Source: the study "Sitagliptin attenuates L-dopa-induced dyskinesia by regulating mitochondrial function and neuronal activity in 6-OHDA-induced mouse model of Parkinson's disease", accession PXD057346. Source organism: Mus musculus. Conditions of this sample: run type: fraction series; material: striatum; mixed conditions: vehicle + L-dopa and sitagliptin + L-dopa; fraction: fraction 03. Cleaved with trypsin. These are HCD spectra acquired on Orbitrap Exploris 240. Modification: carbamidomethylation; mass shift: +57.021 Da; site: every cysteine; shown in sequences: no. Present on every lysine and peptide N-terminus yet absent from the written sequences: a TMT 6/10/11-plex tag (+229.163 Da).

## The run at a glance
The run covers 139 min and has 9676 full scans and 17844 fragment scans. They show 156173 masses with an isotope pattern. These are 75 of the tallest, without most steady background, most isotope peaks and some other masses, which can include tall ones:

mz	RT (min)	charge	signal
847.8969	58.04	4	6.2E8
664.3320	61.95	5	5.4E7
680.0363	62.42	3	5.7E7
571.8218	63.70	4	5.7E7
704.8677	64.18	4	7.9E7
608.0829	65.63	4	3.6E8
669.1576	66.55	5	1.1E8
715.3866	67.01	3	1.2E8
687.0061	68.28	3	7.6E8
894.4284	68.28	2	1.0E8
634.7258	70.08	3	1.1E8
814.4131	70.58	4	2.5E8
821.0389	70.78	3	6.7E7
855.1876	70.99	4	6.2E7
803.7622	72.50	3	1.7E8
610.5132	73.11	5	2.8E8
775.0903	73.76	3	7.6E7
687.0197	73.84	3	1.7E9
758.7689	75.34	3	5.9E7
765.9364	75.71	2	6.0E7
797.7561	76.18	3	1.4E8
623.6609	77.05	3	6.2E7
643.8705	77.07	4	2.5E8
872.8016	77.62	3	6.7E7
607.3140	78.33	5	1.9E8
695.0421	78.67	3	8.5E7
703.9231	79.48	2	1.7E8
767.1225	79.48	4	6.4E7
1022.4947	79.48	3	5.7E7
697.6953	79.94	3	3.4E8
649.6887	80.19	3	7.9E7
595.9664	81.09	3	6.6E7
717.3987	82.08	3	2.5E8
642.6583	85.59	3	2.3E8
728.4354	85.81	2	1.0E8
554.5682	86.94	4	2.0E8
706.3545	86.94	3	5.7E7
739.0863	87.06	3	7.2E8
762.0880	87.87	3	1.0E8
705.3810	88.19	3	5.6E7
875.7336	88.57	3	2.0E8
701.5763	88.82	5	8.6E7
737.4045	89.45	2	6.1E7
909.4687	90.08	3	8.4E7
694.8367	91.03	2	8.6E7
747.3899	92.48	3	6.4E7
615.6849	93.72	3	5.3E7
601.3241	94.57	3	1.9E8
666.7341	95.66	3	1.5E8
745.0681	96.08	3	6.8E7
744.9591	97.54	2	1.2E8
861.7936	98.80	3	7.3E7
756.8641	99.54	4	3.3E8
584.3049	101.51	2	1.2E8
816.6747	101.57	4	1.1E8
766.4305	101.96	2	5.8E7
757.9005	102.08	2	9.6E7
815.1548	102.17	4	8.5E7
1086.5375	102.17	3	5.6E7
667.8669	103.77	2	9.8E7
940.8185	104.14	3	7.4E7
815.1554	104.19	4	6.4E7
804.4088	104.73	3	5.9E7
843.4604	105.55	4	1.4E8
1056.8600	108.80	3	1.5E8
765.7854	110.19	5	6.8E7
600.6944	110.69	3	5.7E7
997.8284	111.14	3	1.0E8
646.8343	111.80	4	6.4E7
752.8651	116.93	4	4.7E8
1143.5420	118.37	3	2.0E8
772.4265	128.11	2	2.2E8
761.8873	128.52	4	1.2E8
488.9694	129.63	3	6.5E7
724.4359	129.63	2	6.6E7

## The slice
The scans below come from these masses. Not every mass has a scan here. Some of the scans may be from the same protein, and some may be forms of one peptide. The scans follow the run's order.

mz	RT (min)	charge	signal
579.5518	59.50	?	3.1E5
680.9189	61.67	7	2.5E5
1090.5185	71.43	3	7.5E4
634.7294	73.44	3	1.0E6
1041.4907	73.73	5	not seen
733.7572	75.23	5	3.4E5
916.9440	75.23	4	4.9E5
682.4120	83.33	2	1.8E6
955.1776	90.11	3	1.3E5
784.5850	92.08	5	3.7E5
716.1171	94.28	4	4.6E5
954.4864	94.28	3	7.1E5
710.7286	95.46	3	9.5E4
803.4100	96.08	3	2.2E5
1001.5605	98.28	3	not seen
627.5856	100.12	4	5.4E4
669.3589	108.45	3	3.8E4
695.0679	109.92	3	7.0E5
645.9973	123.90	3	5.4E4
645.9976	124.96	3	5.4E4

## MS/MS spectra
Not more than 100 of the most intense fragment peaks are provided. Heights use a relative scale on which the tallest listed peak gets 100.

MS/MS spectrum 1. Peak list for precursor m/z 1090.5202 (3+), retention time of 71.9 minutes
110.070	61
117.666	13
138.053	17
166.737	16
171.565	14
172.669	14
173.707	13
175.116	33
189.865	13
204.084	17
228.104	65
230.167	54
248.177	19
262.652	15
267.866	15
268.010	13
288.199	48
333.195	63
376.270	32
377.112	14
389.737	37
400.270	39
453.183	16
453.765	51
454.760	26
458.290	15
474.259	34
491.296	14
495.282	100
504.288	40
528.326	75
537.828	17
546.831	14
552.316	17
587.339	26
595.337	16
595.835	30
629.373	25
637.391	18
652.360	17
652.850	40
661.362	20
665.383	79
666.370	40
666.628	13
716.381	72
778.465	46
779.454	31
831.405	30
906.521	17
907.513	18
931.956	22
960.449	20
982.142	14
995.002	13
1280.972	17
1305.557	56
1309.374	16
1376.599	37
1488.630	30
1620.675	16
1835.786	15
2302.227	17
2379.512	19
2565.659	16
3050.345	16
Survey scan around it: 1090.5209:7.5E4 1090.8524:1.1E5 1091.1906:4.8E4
Peak labels: nothing assigned
Best match: unknown

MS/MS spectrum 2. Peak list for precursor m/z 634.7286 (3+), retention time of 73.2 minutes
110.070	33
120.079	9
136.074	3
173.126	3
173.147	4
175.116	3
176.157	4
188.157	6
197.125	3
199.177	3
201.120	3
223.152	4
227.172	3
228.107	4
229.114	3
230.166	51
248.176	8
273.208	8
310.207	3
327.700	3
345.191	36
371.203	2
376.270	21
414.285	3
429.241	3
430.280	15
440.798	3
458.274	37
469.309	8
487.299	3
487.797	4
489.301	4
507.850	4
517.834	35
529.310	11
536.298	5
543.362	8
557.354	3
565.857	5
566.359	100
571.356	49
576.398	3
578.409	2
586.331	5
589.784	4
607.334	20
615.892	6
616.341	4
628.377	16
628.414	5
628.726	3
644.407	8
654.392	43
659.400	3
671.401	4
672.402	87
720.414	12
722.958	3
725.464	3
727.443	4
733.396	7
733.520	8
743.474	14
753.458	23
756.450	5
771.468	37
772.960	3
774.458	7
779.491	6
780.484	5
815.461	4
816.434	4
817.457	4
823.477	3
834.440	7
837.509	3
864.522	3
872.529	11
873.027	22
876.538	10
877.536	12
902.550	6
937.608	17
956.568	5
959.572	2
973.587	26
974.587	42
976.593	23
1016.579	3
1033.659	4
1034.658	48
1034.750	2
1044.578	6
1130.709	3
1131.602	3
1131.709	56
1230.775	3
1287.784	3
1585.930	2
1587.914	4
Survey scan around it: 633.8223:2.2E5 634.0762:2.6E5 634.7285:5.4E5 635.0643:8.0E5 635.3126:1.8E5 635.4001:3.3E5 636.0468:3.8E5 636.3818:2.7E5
Peak labels: {"y1 +K": 376.270, "y2 +K": 733.520, "y3 2+ +F": 440.798, "y4 +G": 937.608, "y4 2+": 469.309, "y5 +P": 1034.658, "y5 2+": 517.834, "y6 +P": 1131.709, "y6 2+": 566.359, "y7 +V": 1230.775, "y7 2+": 615.892, "y9 2+ +LT": 722.958, "y10 2+ +L": 779.491, "b1 +D": 345.191, "b2 +L": 458.274, "b3 +L": 571.356, "b4 +T": 672.402, "b5 +V": 771.468, "b4-H2O": 654.392, "b5-H2O": 753.458, "a2": 430.280, "a3": 543.362, "a4": 644.407, "a5": 743.474, "prec-H2O 3+": 628.726, "int. TV-CO": 173.126, "int. VP": 197.125, "int. LL-CO": 199.177, "int. TV": 201.120, "int. LL": 227.172, "int. PGFK": 659.400, "int. PPGFK": 756.450, "F immonium": 120.079, "cleaved tag": 230.166}
Best match: DLLTVPPGFKK
Confidence: secure

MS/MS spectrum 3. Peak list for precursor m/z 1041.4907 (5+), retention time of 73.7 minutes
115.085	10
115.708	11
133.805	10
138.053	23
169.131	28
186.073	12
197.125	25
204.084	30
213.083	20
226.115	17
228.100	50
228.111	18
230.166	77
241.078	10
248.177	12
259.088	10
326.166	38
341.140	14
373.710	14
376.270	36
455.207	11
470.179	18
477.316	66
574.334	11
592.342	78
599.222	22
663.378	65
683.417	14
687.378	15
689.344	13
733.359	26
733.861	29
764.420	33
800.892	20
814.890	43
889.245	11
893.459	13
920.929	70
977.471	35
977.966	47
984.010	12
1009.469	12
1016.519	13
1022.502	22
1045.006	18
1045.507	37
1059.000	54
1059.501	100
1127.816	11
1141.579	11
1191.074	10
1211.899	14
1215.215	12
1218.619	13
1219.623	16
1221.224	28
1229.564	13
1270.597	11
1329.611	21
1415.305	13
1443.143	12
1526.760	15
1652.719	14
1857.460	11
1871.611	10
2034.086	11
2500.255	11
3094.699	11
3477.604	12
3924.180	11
Peak labels: {"y1 +K": 376.270, "y2 +T": 477.316, "y3 +D": 592.342, "y4 +A": 663.378, "y5 +T": 764.420, "y6 +E": 893.459, "y7 +E": 1022.502, "y9 +PV": 1218.619, "b4": 689.344, "b8 2+": 733.359, "b9 2+ +Y": 814.890, "b11 2+ +PD": 920.929, "b12 2+ +L": 977.471, "b13 2+ +Y": 1059.000, "b16 2+ +PQ[Deamidated]D": 1229.564, "y3-H2O": 574.334, "y5-H2O 2+": 373.710, "y12-NH3": 1526.760, "int. PDL": 326.166, "int. EPVE": 455.207, "int. KPVE": 683.417, "int. EEAK": 687.378, "cleaved tag": 230.166, "b8 2+ isotope": 733.861, "b12 2+ isotope": 977.966, "b13 2+ isotope": 1059.501, "y9 isotope": 1219.623}
Best match: AMQECMQKYPDLYPQ[Deamidated]DEEEEEEAKPVEPVEETADTK
Confidence: favoured
Also possible: AMQECMQKYPDLYPQDEEEEEEAKPVEPVEETADTK selected as M+1 [outside chance]

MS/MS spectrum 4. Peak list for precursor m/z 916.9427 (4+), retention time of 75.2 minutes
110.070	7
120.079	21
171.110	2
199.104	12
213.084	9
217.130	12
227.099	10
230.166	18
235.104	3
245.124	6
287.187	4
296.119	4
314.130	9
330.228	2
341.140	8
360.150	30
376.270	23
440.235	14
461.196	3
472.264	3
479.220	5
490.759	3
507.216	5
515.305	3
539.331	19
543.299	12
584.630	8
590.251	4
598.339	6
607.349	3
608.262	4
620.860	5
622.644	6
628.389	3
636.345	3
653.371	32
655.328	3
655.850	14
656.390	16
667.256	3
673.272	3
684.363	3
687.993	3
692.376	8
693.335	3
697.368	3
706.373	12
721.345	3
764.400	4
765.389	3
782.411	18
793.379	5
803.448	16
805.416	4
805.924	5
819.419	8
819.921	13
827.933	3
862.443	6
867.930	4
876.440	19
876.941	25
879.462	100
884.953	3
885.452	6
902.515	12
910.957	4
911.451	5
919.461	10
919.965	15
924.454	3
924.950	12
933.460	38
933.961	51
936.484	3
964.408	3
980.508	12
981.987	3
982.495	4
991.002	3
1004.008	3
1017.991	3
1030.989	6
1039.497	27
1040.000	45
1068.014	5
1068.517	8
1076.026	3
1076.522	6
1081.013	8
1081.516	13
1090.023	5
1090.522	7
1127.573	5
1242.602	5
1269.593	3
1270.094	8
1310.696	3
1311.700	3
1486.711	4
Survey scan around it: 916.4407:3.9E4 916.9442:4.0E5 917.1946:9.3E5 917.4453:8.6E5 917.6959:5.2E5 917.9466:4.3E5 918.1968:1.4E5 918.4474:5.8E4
Peak labels: {"y1 +K": 376.270, "y2 +Y": 539.331, "y3 +N": 653.371, "y4 +E": 782.411, "y5 +P": 879.462, "y5 2+": 440.235, "y6 +T": 980.508, "y6 2+": 490.759, "y7 +F": 1127.573, "y8 +D": 1242.602, "y10 +PF": 1486.711, "b1 +G": 287.187, "b4 +AGG": 472.264, "b5 +A": 543.299, "b7 +LF": 803.448, "b8 +V": 902.515, "b10 2+ +HR": 598.339, "b11 +D": 1310.696, "b11 2+": 655.850, "b12 2+ +T": 706.373, "b14 2+ +PE": 819.419, "b15 2+ +N": 876.440, "b15 3+": 584.630, "b16 2+ +N": 933.460, "b16 3+": 622.644, "b17 2+ +P": 981.987, "b18 2+ +D": 1039.497, "b18 3+": 693.335, "b19 2+ +T": 1090.023, "b22 2+ +PFD": 1269.593, "y3-NH3": 636.345, "y4-H2O": 764.400, "y4-NH3": 765.389, "y5-NH3": 862.443, "b12-H2O 2+": 697.368, "b15-NH3 2+": 867.930, "b16-H2O 2+": 924.454, "b16-NH3 2+": 924.950, "b18-NH3 2+": 1030.989, "b19-H2O 2+": 1081.013, "b19-NH3 2+": 1081.516, "a2": 330.228, "a5": 515.305, "int. TP-CO": 171.110, "int. TP": 199.104, "int. PD": 213.084, "int. PF-CO": 217.130, "int. PE": 227.099, "int. PF": 245.124, "int. DTP-H2O": 296.119, "int. DTP": 314.130, "int. PEN": 341.140, "int. PFD": 360.150, "int. DTPF": 461.196, "int. PFDF": 507.216, "int. PFDFT": 608.262, "int. PENNPD": 667.256, "int. PDTPFD": 673.272, "H immonium": 110.070, "F immonium": 120.079, "cleaved tag": 230.166, "b14 2+ isotope": 819.921, "b15 2+ isotope": 876.941, "b16 2+ isotope": 933.961, "b17 2+ isotope": 982.495, "b18 2+ isotope": 1040.000, "b19 2+ isotope": 1090.522, "b11 isotope": 1311.700}
Best match: GAGGALFVHRDTPENNPDTPFDFTPENYK
Confidence: secure

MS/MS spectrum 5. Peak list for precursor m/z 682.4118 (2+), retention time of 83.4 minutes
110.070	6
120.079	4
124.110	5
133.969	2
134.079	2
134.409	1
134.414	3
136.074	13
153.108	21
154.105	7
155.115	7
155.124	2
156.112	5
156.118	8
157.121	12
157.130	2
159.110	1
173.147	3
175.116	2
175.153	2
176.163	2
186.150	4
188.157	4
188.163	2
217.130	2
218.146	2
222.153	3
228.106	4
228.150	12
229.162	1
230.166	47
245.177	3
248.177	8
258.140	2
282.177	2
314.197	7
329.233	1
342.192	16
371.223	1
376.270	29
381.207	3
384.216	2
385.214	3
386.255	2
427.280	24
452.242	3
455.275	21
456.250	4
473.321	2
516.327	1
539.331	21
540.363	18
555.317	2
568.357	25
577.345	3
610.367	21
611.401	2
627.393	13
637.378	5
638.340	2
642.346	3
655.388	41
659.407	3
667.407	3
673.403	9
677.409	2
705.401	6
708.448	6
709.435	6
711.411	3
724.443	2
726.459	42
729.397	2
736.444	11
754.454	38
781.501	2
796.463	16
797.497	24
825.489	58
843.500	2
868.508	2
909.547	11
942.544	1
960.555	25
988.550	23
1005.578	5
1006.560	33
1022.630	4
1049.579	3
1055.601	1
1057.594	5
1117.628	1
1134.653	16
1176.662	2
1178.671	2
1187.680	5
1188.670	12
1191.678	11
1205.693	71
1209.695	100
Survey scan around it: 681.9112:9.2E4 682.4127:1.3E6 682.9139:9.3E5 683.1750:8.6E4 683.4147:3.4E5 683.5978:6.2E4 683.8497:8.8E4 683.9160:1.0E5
Peak labels: nothing assigned
Best match: unassigned

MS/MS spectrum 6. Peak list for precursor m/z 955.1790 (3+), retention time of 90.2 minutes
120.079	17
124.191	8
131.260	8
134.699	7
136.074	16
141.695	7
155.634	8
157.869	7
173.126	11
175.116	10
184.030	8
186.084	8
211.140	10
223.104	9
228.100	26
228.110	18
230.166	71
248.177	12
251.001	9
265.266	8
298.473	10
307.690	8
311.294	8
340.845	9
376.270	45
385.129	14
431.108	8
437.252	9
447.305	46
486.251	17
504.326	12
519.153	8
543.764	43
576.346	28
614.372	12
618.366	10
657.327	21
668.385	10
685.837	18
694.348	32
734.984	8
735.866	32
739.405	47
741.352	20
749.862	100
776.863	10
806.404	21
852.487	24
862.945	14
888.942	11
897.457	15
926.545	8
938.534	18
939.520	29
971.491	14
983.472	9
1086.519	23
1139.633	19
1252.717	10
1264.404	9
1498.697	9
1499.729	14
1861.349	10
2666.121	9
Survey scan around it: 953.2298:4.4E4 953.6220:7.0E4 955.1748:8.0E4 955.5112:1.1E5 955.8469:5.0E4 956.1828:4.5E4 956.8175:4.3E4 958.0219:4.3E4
Peak labels: {"y1 +K": 376.270, "y2 +A": 447.305, "y3 +E": 576.346, "y4 +Y": 739.405, "y5 +L": 852.487, "y6 +S": 939.520, "y8 +SL": 1139.633, "y9 +L": 1252.717, "b3 +LRD": 614.372, "b3 2+": 307.690, "b6 +QND": 971.491, "b6 2+": 486.251, "b7 +D": 1086.519, "b7 2+": 543.764, "b9 2+ +LN": 657.327, "b10 2+ +G": 685.837, "b11 2+ +Q": 749.862, "b12 2+ +I": 806.404, "b13 2+ +L": 862.945, "b11-NH3 2+": 741.352, "b14-H2O 2+": 897.457, "int. GQ": 186.084, "Y immonium": 136.074, "cleaved tag": 230.166}
Best match: LRDQNDDLNGQILSLSLYEAK
Confidence: secure

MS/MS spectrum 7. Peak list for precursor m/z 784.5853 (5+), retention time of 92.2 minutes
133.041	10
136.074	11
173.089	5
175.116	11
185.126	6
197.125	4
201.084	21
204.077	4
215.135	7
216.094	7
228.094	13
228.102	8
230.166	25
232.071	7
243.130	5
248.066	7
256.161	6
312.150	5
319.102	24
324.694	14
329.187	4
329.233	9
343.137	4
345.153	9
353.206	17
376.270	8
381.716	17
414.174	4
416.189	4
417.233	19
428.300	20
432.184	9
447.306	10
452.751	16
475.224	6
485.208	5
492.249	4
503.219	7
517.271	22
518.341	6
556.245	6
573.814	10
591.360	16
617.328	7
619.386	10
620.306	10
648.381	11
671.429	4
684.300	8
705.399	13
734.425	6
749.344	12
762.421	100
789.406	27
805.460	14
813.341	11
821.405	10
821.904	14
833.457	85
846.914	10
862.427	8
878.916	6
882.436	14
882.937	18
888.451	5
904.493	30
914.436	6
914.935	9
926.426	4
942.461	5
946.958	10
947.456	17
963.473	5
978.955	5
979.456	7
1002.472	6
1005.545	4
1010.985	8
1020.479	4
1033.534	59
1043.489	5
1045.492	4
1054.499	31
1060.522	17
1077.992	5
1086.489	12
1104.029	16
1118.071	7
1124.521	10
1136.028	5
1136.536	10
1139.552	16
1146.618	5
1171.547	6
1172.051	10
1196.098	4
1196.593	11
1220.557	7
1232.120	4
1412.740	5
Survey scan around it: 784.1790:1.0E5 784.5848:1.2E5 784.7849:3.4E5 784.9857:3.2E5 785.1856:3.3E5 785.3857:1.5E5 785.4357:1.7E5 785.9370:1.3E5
Peak labels: {"y1 +R": 175.116, "y4 +YAM[Oxidation]": 556.245, "y5 +Q": 684.300, "y6 +E": 813.341, "y7 +L": 926.426, "y9 +PT": 1124.521, "y11 2+ +KC": 821.405, "y12 2+ +D": 878.916, "y13 2+ +A": 914.436, "y14 2+ +E": 978.955, "y16 2+ +SQ": 1086.489, "y17 2+ +V": 1136.028, "y18 2+ +A": 1171.547, "b1 +V": 329.233, "b2 +V": 428.300, "b3 +Y": 591.360, "b4 +G": 648.381, "b5 +G": 705.399, "b6 +G": 762.421, "b7 +A": 833.457, "b8 +A": 904.493, "b9 +E": 1033.534, "b10 +I": 1146.618, "y3-CH4SO": 329.187, "y4-CH4SO": 492.249, "y5-CH4SO": 620.306, "y6-CH4SO": 749.344, "y7-CH4SO": 862.427, "y8-CH4SO": 963.473, "y9-CH4SO": 1060.522, "y10-CH4SO": 1220.557, "y11-CH4SO 2+": 789.406, "y12-CH4SO 2+": 846.914, "y13-CH4SO 2+": 882.436, "y14-CH4SO 2+": 946.958, "y16-CH4SO 2+": 1054.499, "y16-NH3 2+": 1077.992, "y17-CH4SO 2+": 1104.029, "y18-CH4SO 2+": 1139.552, "a6": 734.425, "a7": 805.460, "a9": 1005.545, "int. ALA": 256.161, "int. SCA": 319.102, "int. CAL": 345.153, "int. CALA": 416.189, "int. ISCA": 432.184, "C(cam) immonium": 133.041, "Y immonium": 136.074, "cleaved tag": 230.166, "y11 2+ isotope": 821.904, "y13-CH4SO 2+ isotope": 882.937, "y13 2+ isotope": 914.935, "y14-CH4SO 2+ isotope": 947.456, "y14 2+ isotope": 979.456, "y17 2+ isotope": 1136.536, "y18 2+ isotope": 1172.051}
Best match: VVYGGGAAEISCALAVSQEADKCPTLEQYAM[Oxidation]R
Confidence: secure

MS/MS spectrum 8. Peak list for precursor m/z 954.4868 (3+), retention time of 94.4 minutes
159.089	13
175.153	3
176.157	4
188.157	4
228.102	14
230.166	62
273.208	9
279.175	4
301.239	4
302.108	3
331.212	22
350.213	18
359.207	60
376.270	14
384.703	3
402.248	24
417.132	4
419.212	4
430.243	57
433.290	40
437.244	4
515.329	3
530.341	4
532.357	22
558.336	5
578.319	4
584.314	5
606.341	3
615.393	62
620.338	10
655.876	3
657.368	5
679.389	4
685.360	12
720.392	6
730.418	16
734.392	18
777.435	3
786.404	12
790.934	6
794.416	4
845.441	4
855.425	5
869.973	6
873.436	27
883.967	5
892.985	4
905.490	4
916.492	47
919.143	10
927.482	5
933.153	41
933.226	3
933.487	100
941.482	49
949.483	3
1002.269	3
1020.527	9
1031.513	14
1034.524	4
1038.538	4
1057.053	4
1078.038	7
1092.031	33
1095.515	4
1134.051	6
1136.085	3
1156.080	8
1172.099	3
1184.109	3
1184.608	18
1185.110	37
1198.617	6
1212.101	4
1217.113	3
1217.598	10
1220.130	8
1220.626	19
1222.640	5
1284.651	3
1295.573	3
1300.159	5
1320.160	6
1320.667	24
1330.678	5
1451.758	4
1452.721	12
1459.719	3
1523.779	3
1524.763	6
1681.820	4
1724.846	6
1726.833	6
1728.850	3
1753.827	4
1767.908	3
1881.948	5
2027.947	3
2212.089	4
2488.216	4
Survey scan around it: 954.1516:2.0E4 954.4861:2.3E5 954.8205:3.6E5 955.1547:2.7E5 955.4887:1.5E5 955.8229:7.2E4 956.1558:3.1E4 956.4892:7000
Peak labels: {"y1 +K": 376.270, "y2 +G": 433.290, "y3 +V": 532.357, "y4 +M[Oxidation]": 679.389, "y5 +D": 794.416, "y7 +DW": 1095.515, "b1 +E": 359.207, "b2 +A": 430.243, "b4 +PG": 584.314, "b5 +T": 685.360, "b6 +T": 786.404, "b7 +S": 873.436, "b10 2+ +PLR": 620.338, "b12 2+ +VE": 734.392, "b13 2+ +L": 790.934, "b14 2+ +W": 883.967, "b15 +D": 1881.948, "b15 2+": 941.482, "b16 2+ +W": 1034.524, "b17 2+ +D": 1092.031, "y3-NH3": 515.329, "y4-CH4SO": 615.393, "y5-CH4SO": 730.418, "y6-CH4SO": 916.492, "y7-CH4SO": 1031.513, "y8-CH4SO": 1217.598, "y9-CH4SO": 1330.678, "y10-CH4SO": 1459.719, "b7-H2O": 855.425, "b10-NH3": 1222.640, "a1": 331.212, "a2": 402.248, "a5": 657.368, "a7": 845.441, "prec-CH4SO 3+": 933.153, "int. DWD": 417.132, "W immonium": 159.089, "cleaved tag": 230.166, "prec-CH4SO 3+ isotope": 933.487}
Best match: EAPGTTSPLRVELWDWDM[Oxidation]VGK
Confidence: secure

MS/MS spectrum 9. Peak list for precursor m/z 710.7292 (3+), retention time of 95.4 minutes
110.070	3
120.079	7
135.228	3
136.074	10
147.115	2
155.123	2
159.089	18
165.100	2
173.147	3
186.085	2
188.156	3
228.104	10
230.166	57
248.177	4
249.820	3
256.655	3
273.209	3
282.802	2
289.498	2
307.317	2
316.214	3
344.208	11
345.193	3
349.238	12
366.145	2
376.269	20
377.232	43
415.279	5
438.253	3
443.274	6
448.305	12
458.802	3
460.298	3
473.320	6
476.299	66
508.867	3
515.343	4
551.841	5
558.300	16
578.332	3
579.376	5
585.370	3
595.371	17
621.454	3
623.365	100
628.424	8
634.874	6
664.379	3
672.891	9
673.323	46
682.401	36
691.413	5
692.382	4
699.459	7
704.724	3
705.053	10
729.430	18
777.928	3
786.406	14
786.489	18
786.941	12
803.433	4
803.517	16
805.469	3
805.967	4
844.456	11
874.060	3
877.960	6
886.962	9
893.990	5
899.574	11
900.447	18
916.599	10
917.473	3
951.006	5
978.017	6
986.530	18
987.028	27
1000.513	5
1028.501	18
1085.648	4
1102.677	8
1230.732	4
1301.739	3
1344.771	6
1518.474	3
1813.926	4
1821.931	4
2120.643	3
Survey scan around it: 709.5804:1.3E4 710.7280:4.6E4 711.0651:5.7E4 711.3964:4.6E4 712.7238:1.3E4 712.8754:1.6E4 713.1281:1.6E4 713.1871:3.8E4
Peak labels: {"y1 +K": 376.269, "y5": 803.517, "y6 +L": 916.599, "y6 2+": 458.802, "y7 +W": 1102.677, "y7 2+": 551.841, "y8 +Q": 1230.732, "y9 +N": 1344.771, "y9 2+": 672.891, "y10 2+ +L": 729.430, "y11 2+ +D": 786.941, "y12 2+ +N[Deamidated]": 844.456, "y13 2+ +V": 893.990, "b1 +N": 344.208, "b2 +V": 443.274, "b3 +N[Deamidated]": 558.300, "b4 +D": 673.323, "b5 +L": 786.406, "b6 +N": 900.447, "b7 +Q": 1028.501, "b13 2+": 877.960, "y2-NH3": 515.343, "y3-NH3": 628.424, "y4-NH3": 699.459, "y5-NH3": 786.489, "y6-NH3": 899.574, "y7-NH3": 1085.648, "y9-NH3 2+": 664.379, "a1": 316.214, "a2": 415.279, "a7": 1000.513, "prec-H2O 3+": 704.724, "prec-NH3 3+": 705.053, "W immonium": 159.089, "cleaved tag": 230.166}
Best match: NVN[Deamidated]DLNQWLSALRK
Confidence: secure

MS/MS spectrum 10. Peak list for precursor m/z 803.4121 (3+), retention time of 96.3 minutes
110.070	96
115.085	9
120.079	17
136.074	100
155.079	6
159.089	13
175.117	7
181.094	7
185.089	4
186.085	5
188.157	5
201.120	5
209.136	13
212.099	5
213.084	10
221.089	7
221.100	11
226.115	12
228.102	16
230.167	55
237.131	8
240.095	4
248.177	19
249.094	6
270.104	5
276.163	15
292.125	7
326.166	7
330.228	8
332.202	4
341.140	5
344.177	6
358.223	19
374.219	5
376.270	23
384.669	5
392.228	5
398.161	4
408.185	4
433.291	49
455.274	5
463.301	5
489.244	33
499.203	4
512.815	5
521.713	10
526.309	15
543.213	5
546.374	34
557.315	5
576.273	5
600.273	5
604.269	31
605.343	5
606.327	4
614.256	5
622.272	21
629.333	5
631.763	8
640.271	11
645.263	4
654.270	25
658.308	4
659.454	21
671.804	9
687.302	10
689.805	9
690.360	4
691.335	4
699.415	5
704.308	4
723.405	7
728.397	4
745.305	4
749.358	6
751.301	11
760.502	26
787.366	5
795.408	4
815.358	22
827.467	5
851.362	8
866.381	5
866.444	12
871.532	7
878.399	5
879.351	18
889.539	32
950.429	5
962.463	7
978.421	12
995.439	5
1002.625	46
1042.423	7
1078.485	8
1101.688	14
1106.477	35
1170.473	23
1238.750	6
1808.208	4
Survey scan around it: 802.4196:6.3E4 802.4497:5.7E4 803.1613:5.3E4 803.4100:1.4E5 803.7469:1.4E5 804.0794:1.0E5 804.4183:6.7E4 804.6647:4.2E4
Peak labels: {"y1 +K": 376.270, "y2 +G": 433.291, "y3 +I": 546.374, "y4 +L": 659.454, "y4 2+": 330.228, "y5 +T": 760.502, "y6 +E": 889.539, "y7 +I": 1002.625, "y8 +V": 1101.688, "y9 +H": 1238.750, "b2 +GS": 374.219, "b3 +N[Deamidated]": 489.244, "b4 +D": 604.269, "b5 +M[Oxidation]": 751.301, "b6 +Q": 879.351, "b7 +Y": 1042.423, "b8 +Q": 1170.473, "b9 2+ +H": 654.270, "y6-H2O": 871.532, "b5-CH4SO": 687.302, "b6-CH4SO": 815.358, "b7-CH4SO": 978.421, "b8-CH4SO": 1106.477, "b9-H2O 2+": 645.263, "b13-H2O 2+": 866.381, "a4": 576.273, "a6": 851.362, "int. HV-CO": 209.136, "int. HV": 237.131, "int. QY": 292.125, "int. IET-H2O": 326.166, "int. IET": 344.177, "H immonium": 110.070, "Y immonium": 136.074, "cleaved tag": 230.167}
Best match: GSN[Deamidated]DM[Oxidation]QYQHVIETLIGK
Confidence: secure

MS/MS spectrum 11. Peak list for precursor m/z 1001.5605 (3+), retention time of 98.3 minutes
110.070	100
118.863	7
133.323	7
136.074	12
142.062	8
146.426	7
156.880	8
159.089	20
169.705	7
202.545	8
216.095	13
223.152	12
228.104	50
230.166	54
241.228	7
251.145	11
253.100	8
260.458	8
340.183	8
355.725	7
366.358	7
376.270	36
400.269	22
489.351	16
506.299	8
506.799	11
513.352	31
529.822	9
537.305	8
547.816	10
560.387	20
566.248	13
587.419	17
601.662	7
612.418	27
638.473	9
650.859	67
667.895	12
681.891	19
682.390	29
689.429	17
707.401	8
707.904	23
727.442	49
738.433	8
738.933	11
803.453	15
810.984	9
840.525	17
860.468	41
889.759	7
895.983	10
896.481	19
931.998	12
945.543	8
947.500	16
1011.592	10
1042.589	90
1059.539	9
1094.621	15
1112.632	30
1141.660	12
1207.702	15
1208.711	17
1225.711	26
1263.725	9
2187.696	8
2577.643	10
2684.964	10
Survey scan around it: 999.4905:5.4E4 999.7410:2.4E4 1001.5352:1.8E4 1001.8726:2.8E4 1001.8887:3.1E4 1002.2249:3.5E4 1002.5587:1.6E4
Peak labels: {"y1 +K": 376.270, "y2 +L": 489.351, "y3 +A": 560.387, "y4 +E": 689.429, "y7 +GAQ": 945.543, "y8 +P": 1042.589, "y9 +V": 1141.660, "b2 +AV": 400.269, "b3 +L": 513.352, "b4 +V": 612.418, "b5 +D": 727.442, "b6 +L": 840.525, "b8 +NG": 1011.592, "b9 +T": 1112.632, "b10 +L": 1225.711, "b11 2+ +H": 681.891, "b12 2+ +I": 738.433, "b14 2+ +ED": 860.468, "b15 2+ +A": 895.983, "b9-H2O": 1094.621, "b10-H2O": 1207.702, "int. LH-CO": 223.152, "int. LH": 251.145, "H immonium": 110.070, "cleaved tag": 230.166, "b11 2+ isotope": 682.390, "b12 2+ isotope": 738.933, "b15 2+ isotope": 896.481, "b10-H2O isotope": 1208.711}
Best match: AVLVDLNGTLHIEDAAVPGAQEALK
Confidence: probable

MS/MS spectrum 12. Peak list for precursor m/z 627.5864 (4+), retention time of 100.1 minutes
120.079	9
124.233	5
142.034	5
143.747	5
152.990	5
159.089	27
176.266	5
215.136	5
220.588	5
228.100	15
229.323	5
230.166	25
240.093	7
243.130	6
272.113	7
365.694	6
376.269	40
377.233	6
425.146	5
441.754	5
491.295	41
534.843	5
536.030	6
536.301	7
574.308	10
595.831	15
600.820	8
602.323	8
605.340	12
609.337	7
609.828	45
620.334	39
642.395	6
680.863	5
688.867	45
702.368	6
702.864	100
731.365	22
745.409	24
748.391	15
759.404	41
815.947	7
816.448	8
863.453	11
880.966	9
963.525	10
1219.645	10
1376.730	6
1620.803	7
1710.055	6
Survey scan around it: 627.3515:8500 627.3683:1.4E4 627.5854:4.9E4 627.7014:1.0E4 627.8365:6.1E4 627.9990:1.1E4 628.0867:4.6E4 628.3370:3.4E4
Peak labels: {"y1 +K": 376.269, "y2 +D": 491.295, "y3 +E": 620.334, "y4 +Q": 748.391, "y9 2+": 680.863, "b1 +F": 377.233, "b3 +VE": 605.340, "b8 2+": 574.308, "b9 2+ +A": 609.828, "b10 2+ +W": 702.864, "b11 2+ +I": 759.404, "b12 2+ +L": 815.947, "y3-H2O": 602.323, "y4-NH3": 731.365, "y4-H2O 2+": 365.694, "b9-H2O 2+": 600.820, "int. EL-CO": 215.136, "int. EL": 243.130, "F immonium": 120.079, "W immonium": 159.089, "cleaved tag": 230.166, "b12 2+ isotope": 816.448}
Best match: FVELARDSAWILEQEDK
Confidence: secure

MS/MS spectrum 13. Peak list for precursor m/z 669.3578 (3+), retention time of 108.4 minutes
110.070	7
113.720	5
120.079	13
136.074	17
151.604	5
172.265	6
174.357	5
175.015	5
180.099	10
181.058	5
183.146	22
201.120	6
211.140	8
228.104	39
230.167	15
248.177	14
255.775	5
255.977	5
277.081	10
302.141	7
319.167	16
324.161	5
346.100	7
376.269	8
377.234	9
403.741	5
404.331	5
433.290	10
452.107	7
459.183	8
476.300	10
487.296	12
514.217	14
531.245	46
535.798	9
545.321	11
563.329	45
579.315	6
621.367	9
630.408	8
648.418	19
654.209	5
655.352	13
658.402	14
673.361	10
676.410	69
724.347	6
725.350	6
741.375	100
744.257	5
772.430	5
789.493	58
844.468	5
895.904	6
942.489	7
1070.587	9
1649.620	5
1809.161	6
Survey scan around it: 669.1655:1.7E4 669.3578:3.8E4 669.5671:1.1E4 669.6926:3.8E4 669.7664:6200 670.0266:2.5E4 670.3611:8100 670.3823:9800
Peak labels: {"y3 +RGS": 319.167, "y5 +PD": 531.245, "y7 +PL": 741.375, "b1 +F": 377.234, "b2 +V": 476.300, "b3 +S": 563.329, "b4 +I": 676.410, "b5 +L": 789.493, "y3-NH3": 302.141, "y5-NH3": 514.217, "y7-NH3": 724.347, "b3-H2O": 545.321, "b4-H2O": 658.402, "b15-NH3 2+": 942.489, "a4": 648.418, "int. IP-CO": 183.146, "int. SI": 201.120, "int. IP": 211.140, "int. M[Oxidation]E": 277.081, "int. PLPDR": 579.315, "F immonium": 120.079, "cleaved tag": 230.167}
Best match: FVSILM[Oxidation]ESIPLPDRGS
Confidence: secure

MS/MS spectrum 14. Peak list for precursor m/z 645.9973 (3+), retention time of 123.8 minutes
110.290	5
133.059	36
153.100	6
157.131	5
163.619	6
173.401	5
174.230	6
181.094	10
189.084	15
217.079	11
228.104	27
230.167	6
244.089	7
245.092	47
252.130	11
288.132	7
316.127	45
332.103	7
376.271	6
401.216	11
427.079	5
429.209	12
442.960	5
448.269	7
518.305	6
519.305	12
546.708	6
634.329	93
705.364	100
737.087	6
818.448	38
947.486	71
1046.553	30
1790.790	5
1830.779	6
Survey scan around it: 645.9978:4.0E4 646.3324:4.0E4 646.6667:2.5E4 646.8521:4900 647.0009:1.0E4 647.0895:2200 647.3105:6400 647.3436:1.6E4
Peak labels: {"y1 +N": 133.059, "b2 +AF": 448.269, "b3 +A": 519.305, "b4 +D": 634.329, "b5 +A": 705.364, "b6 +L": 818.448, "b7 +E": 947.486, "b8 +V": 1046.553, "y2-H2O": 244.089, "y3-NH3": 332.103, "int. SE-CO": 189.084, "int. SE": 217.079, "int. PM[Oxidation]": 245.092, "int. PM[Oxidation]A": 316.127, "int. IPM[Oxidation]A": 429.209, "cleaved tag": 230.167}
Best match: AFADALEVIPM[Oxidation]ALSEN
Confidence: probable

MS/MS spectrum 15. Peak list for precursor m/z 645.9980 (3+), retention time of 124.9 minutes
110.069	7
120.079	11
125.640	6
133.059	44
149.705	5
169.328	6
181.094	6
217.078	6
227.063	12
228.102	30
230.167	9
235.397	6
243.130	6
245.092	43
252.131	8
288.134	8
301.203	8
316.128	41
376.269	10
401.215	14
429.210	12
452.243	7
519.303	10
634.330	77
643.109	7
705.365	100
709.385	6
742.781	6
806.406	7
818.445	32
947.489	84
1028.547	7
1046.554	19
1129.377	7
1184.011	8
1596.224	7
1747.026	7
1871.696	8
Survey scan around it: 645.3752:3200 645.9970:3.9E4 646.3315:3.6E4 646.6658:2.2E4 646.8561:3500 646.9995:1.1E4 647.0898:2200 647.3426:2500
The same precursor as scan 14. Recurring here: that scan's b3, b4, b5, b6, b7, b8 and y1.
Peak labels: {"y1 +N": 133.059, "b1 +A": 301.203, "b3 +FA": 519.303, "b4 +D": 634.330, "b5 +A": 705.365, "b6 +L": 818.445, "b7 +E": 947.489, "b8 +V": 1046.554, "b8-H2O": 1028.547, "int. SE": 217.078, "int. LE": 243.130, "int. PM[Oxidation]": 245.092, "int. PM[Oxidation]A": 316.128, "int. IPM[Oxidation]A": 429.210, "F immonium": 120.079, "cleaved tag": 230.167}
Best match: AFADALEVIPM[Oxidation]ALSEN
Confidence: probable

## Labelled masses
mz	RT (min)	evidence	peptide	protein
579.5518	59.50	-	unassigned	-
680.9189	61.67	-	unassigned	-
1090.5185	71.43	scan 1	unassigned	-
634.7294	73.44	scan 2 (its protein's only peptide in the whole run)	DLLTVPPGFKK	Skic2 (rests on one peptide)
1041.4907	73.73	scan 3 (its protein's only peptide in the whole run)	AMQECMQKYPDLYPQ[Deamidated]DEEEEEEAKPVEPVEETADTK (uncertain)	Chchd4 (rests on one peptide)
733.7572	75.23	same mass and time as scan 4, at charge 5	GAGGALFVHRDTPENNPDTPFDFTPENYK	Ndufv2
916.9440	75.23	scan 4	GAGGALFVHRDTPENNPDTPFDFTPENYK	Ndufv2
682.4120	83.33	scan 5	unassigned	-
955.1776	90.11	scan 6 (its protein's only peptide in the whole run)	LRDQNDDLNGQILSLSLYEAK	Rab11fip4 (rests on one peptide)
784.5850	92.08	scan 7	VVYGGGAAEISCALAVSQEADKCPTLEQYAM[Oxidation]R	Cct5
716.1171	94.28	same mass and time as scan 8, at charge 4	EAPGTTSPLRVELWDWDM[Oxidation]VGK	Rasal1
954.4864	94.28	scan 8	EAPGTTSPLRVELWDWDM[Oxidation]VGK	Rasal1
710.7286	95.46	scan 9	NVN[Deamidated]DLNQWLSALRK	Rasal1
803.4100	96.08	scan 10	GSN[Deamidated]DM[Oxidation]QYQHVIETLIGK	Cct5
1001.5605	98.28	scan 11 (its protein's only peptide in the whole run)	AVLVDLNGTLHIEDAAVPGAQEALK	Hdhd2 (rests on one peptide)
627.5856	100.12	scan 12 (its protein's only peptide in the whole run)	FVELARDSAWILEQEDK	Mtpap (rests on one peptide)
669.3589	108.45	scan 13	FVSILM[Oxidation]ESIPLPDRGS	Pnp
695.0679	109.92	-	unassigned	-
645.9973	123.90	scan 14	AFADALEVIPM[Oxidation]ALSEN	Cct5
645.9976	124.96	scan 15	AFADALEVIPM[Oxidation]ALSEN	Cct5

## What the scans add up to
- Scans 7, 10, 14 and 15: 3 peptides of T-complex protein 1 subunit epsilon (Cct5, P80316). These scans cover residues 418-465 and 497-513 of its 541 residues.
- Scans 8 and 9: 2 peptides of RasGAP-activating-like protein 1 (Rasal1, Q9Z268). These scans cover residues 188-208 and 656-669 of its 799 residues.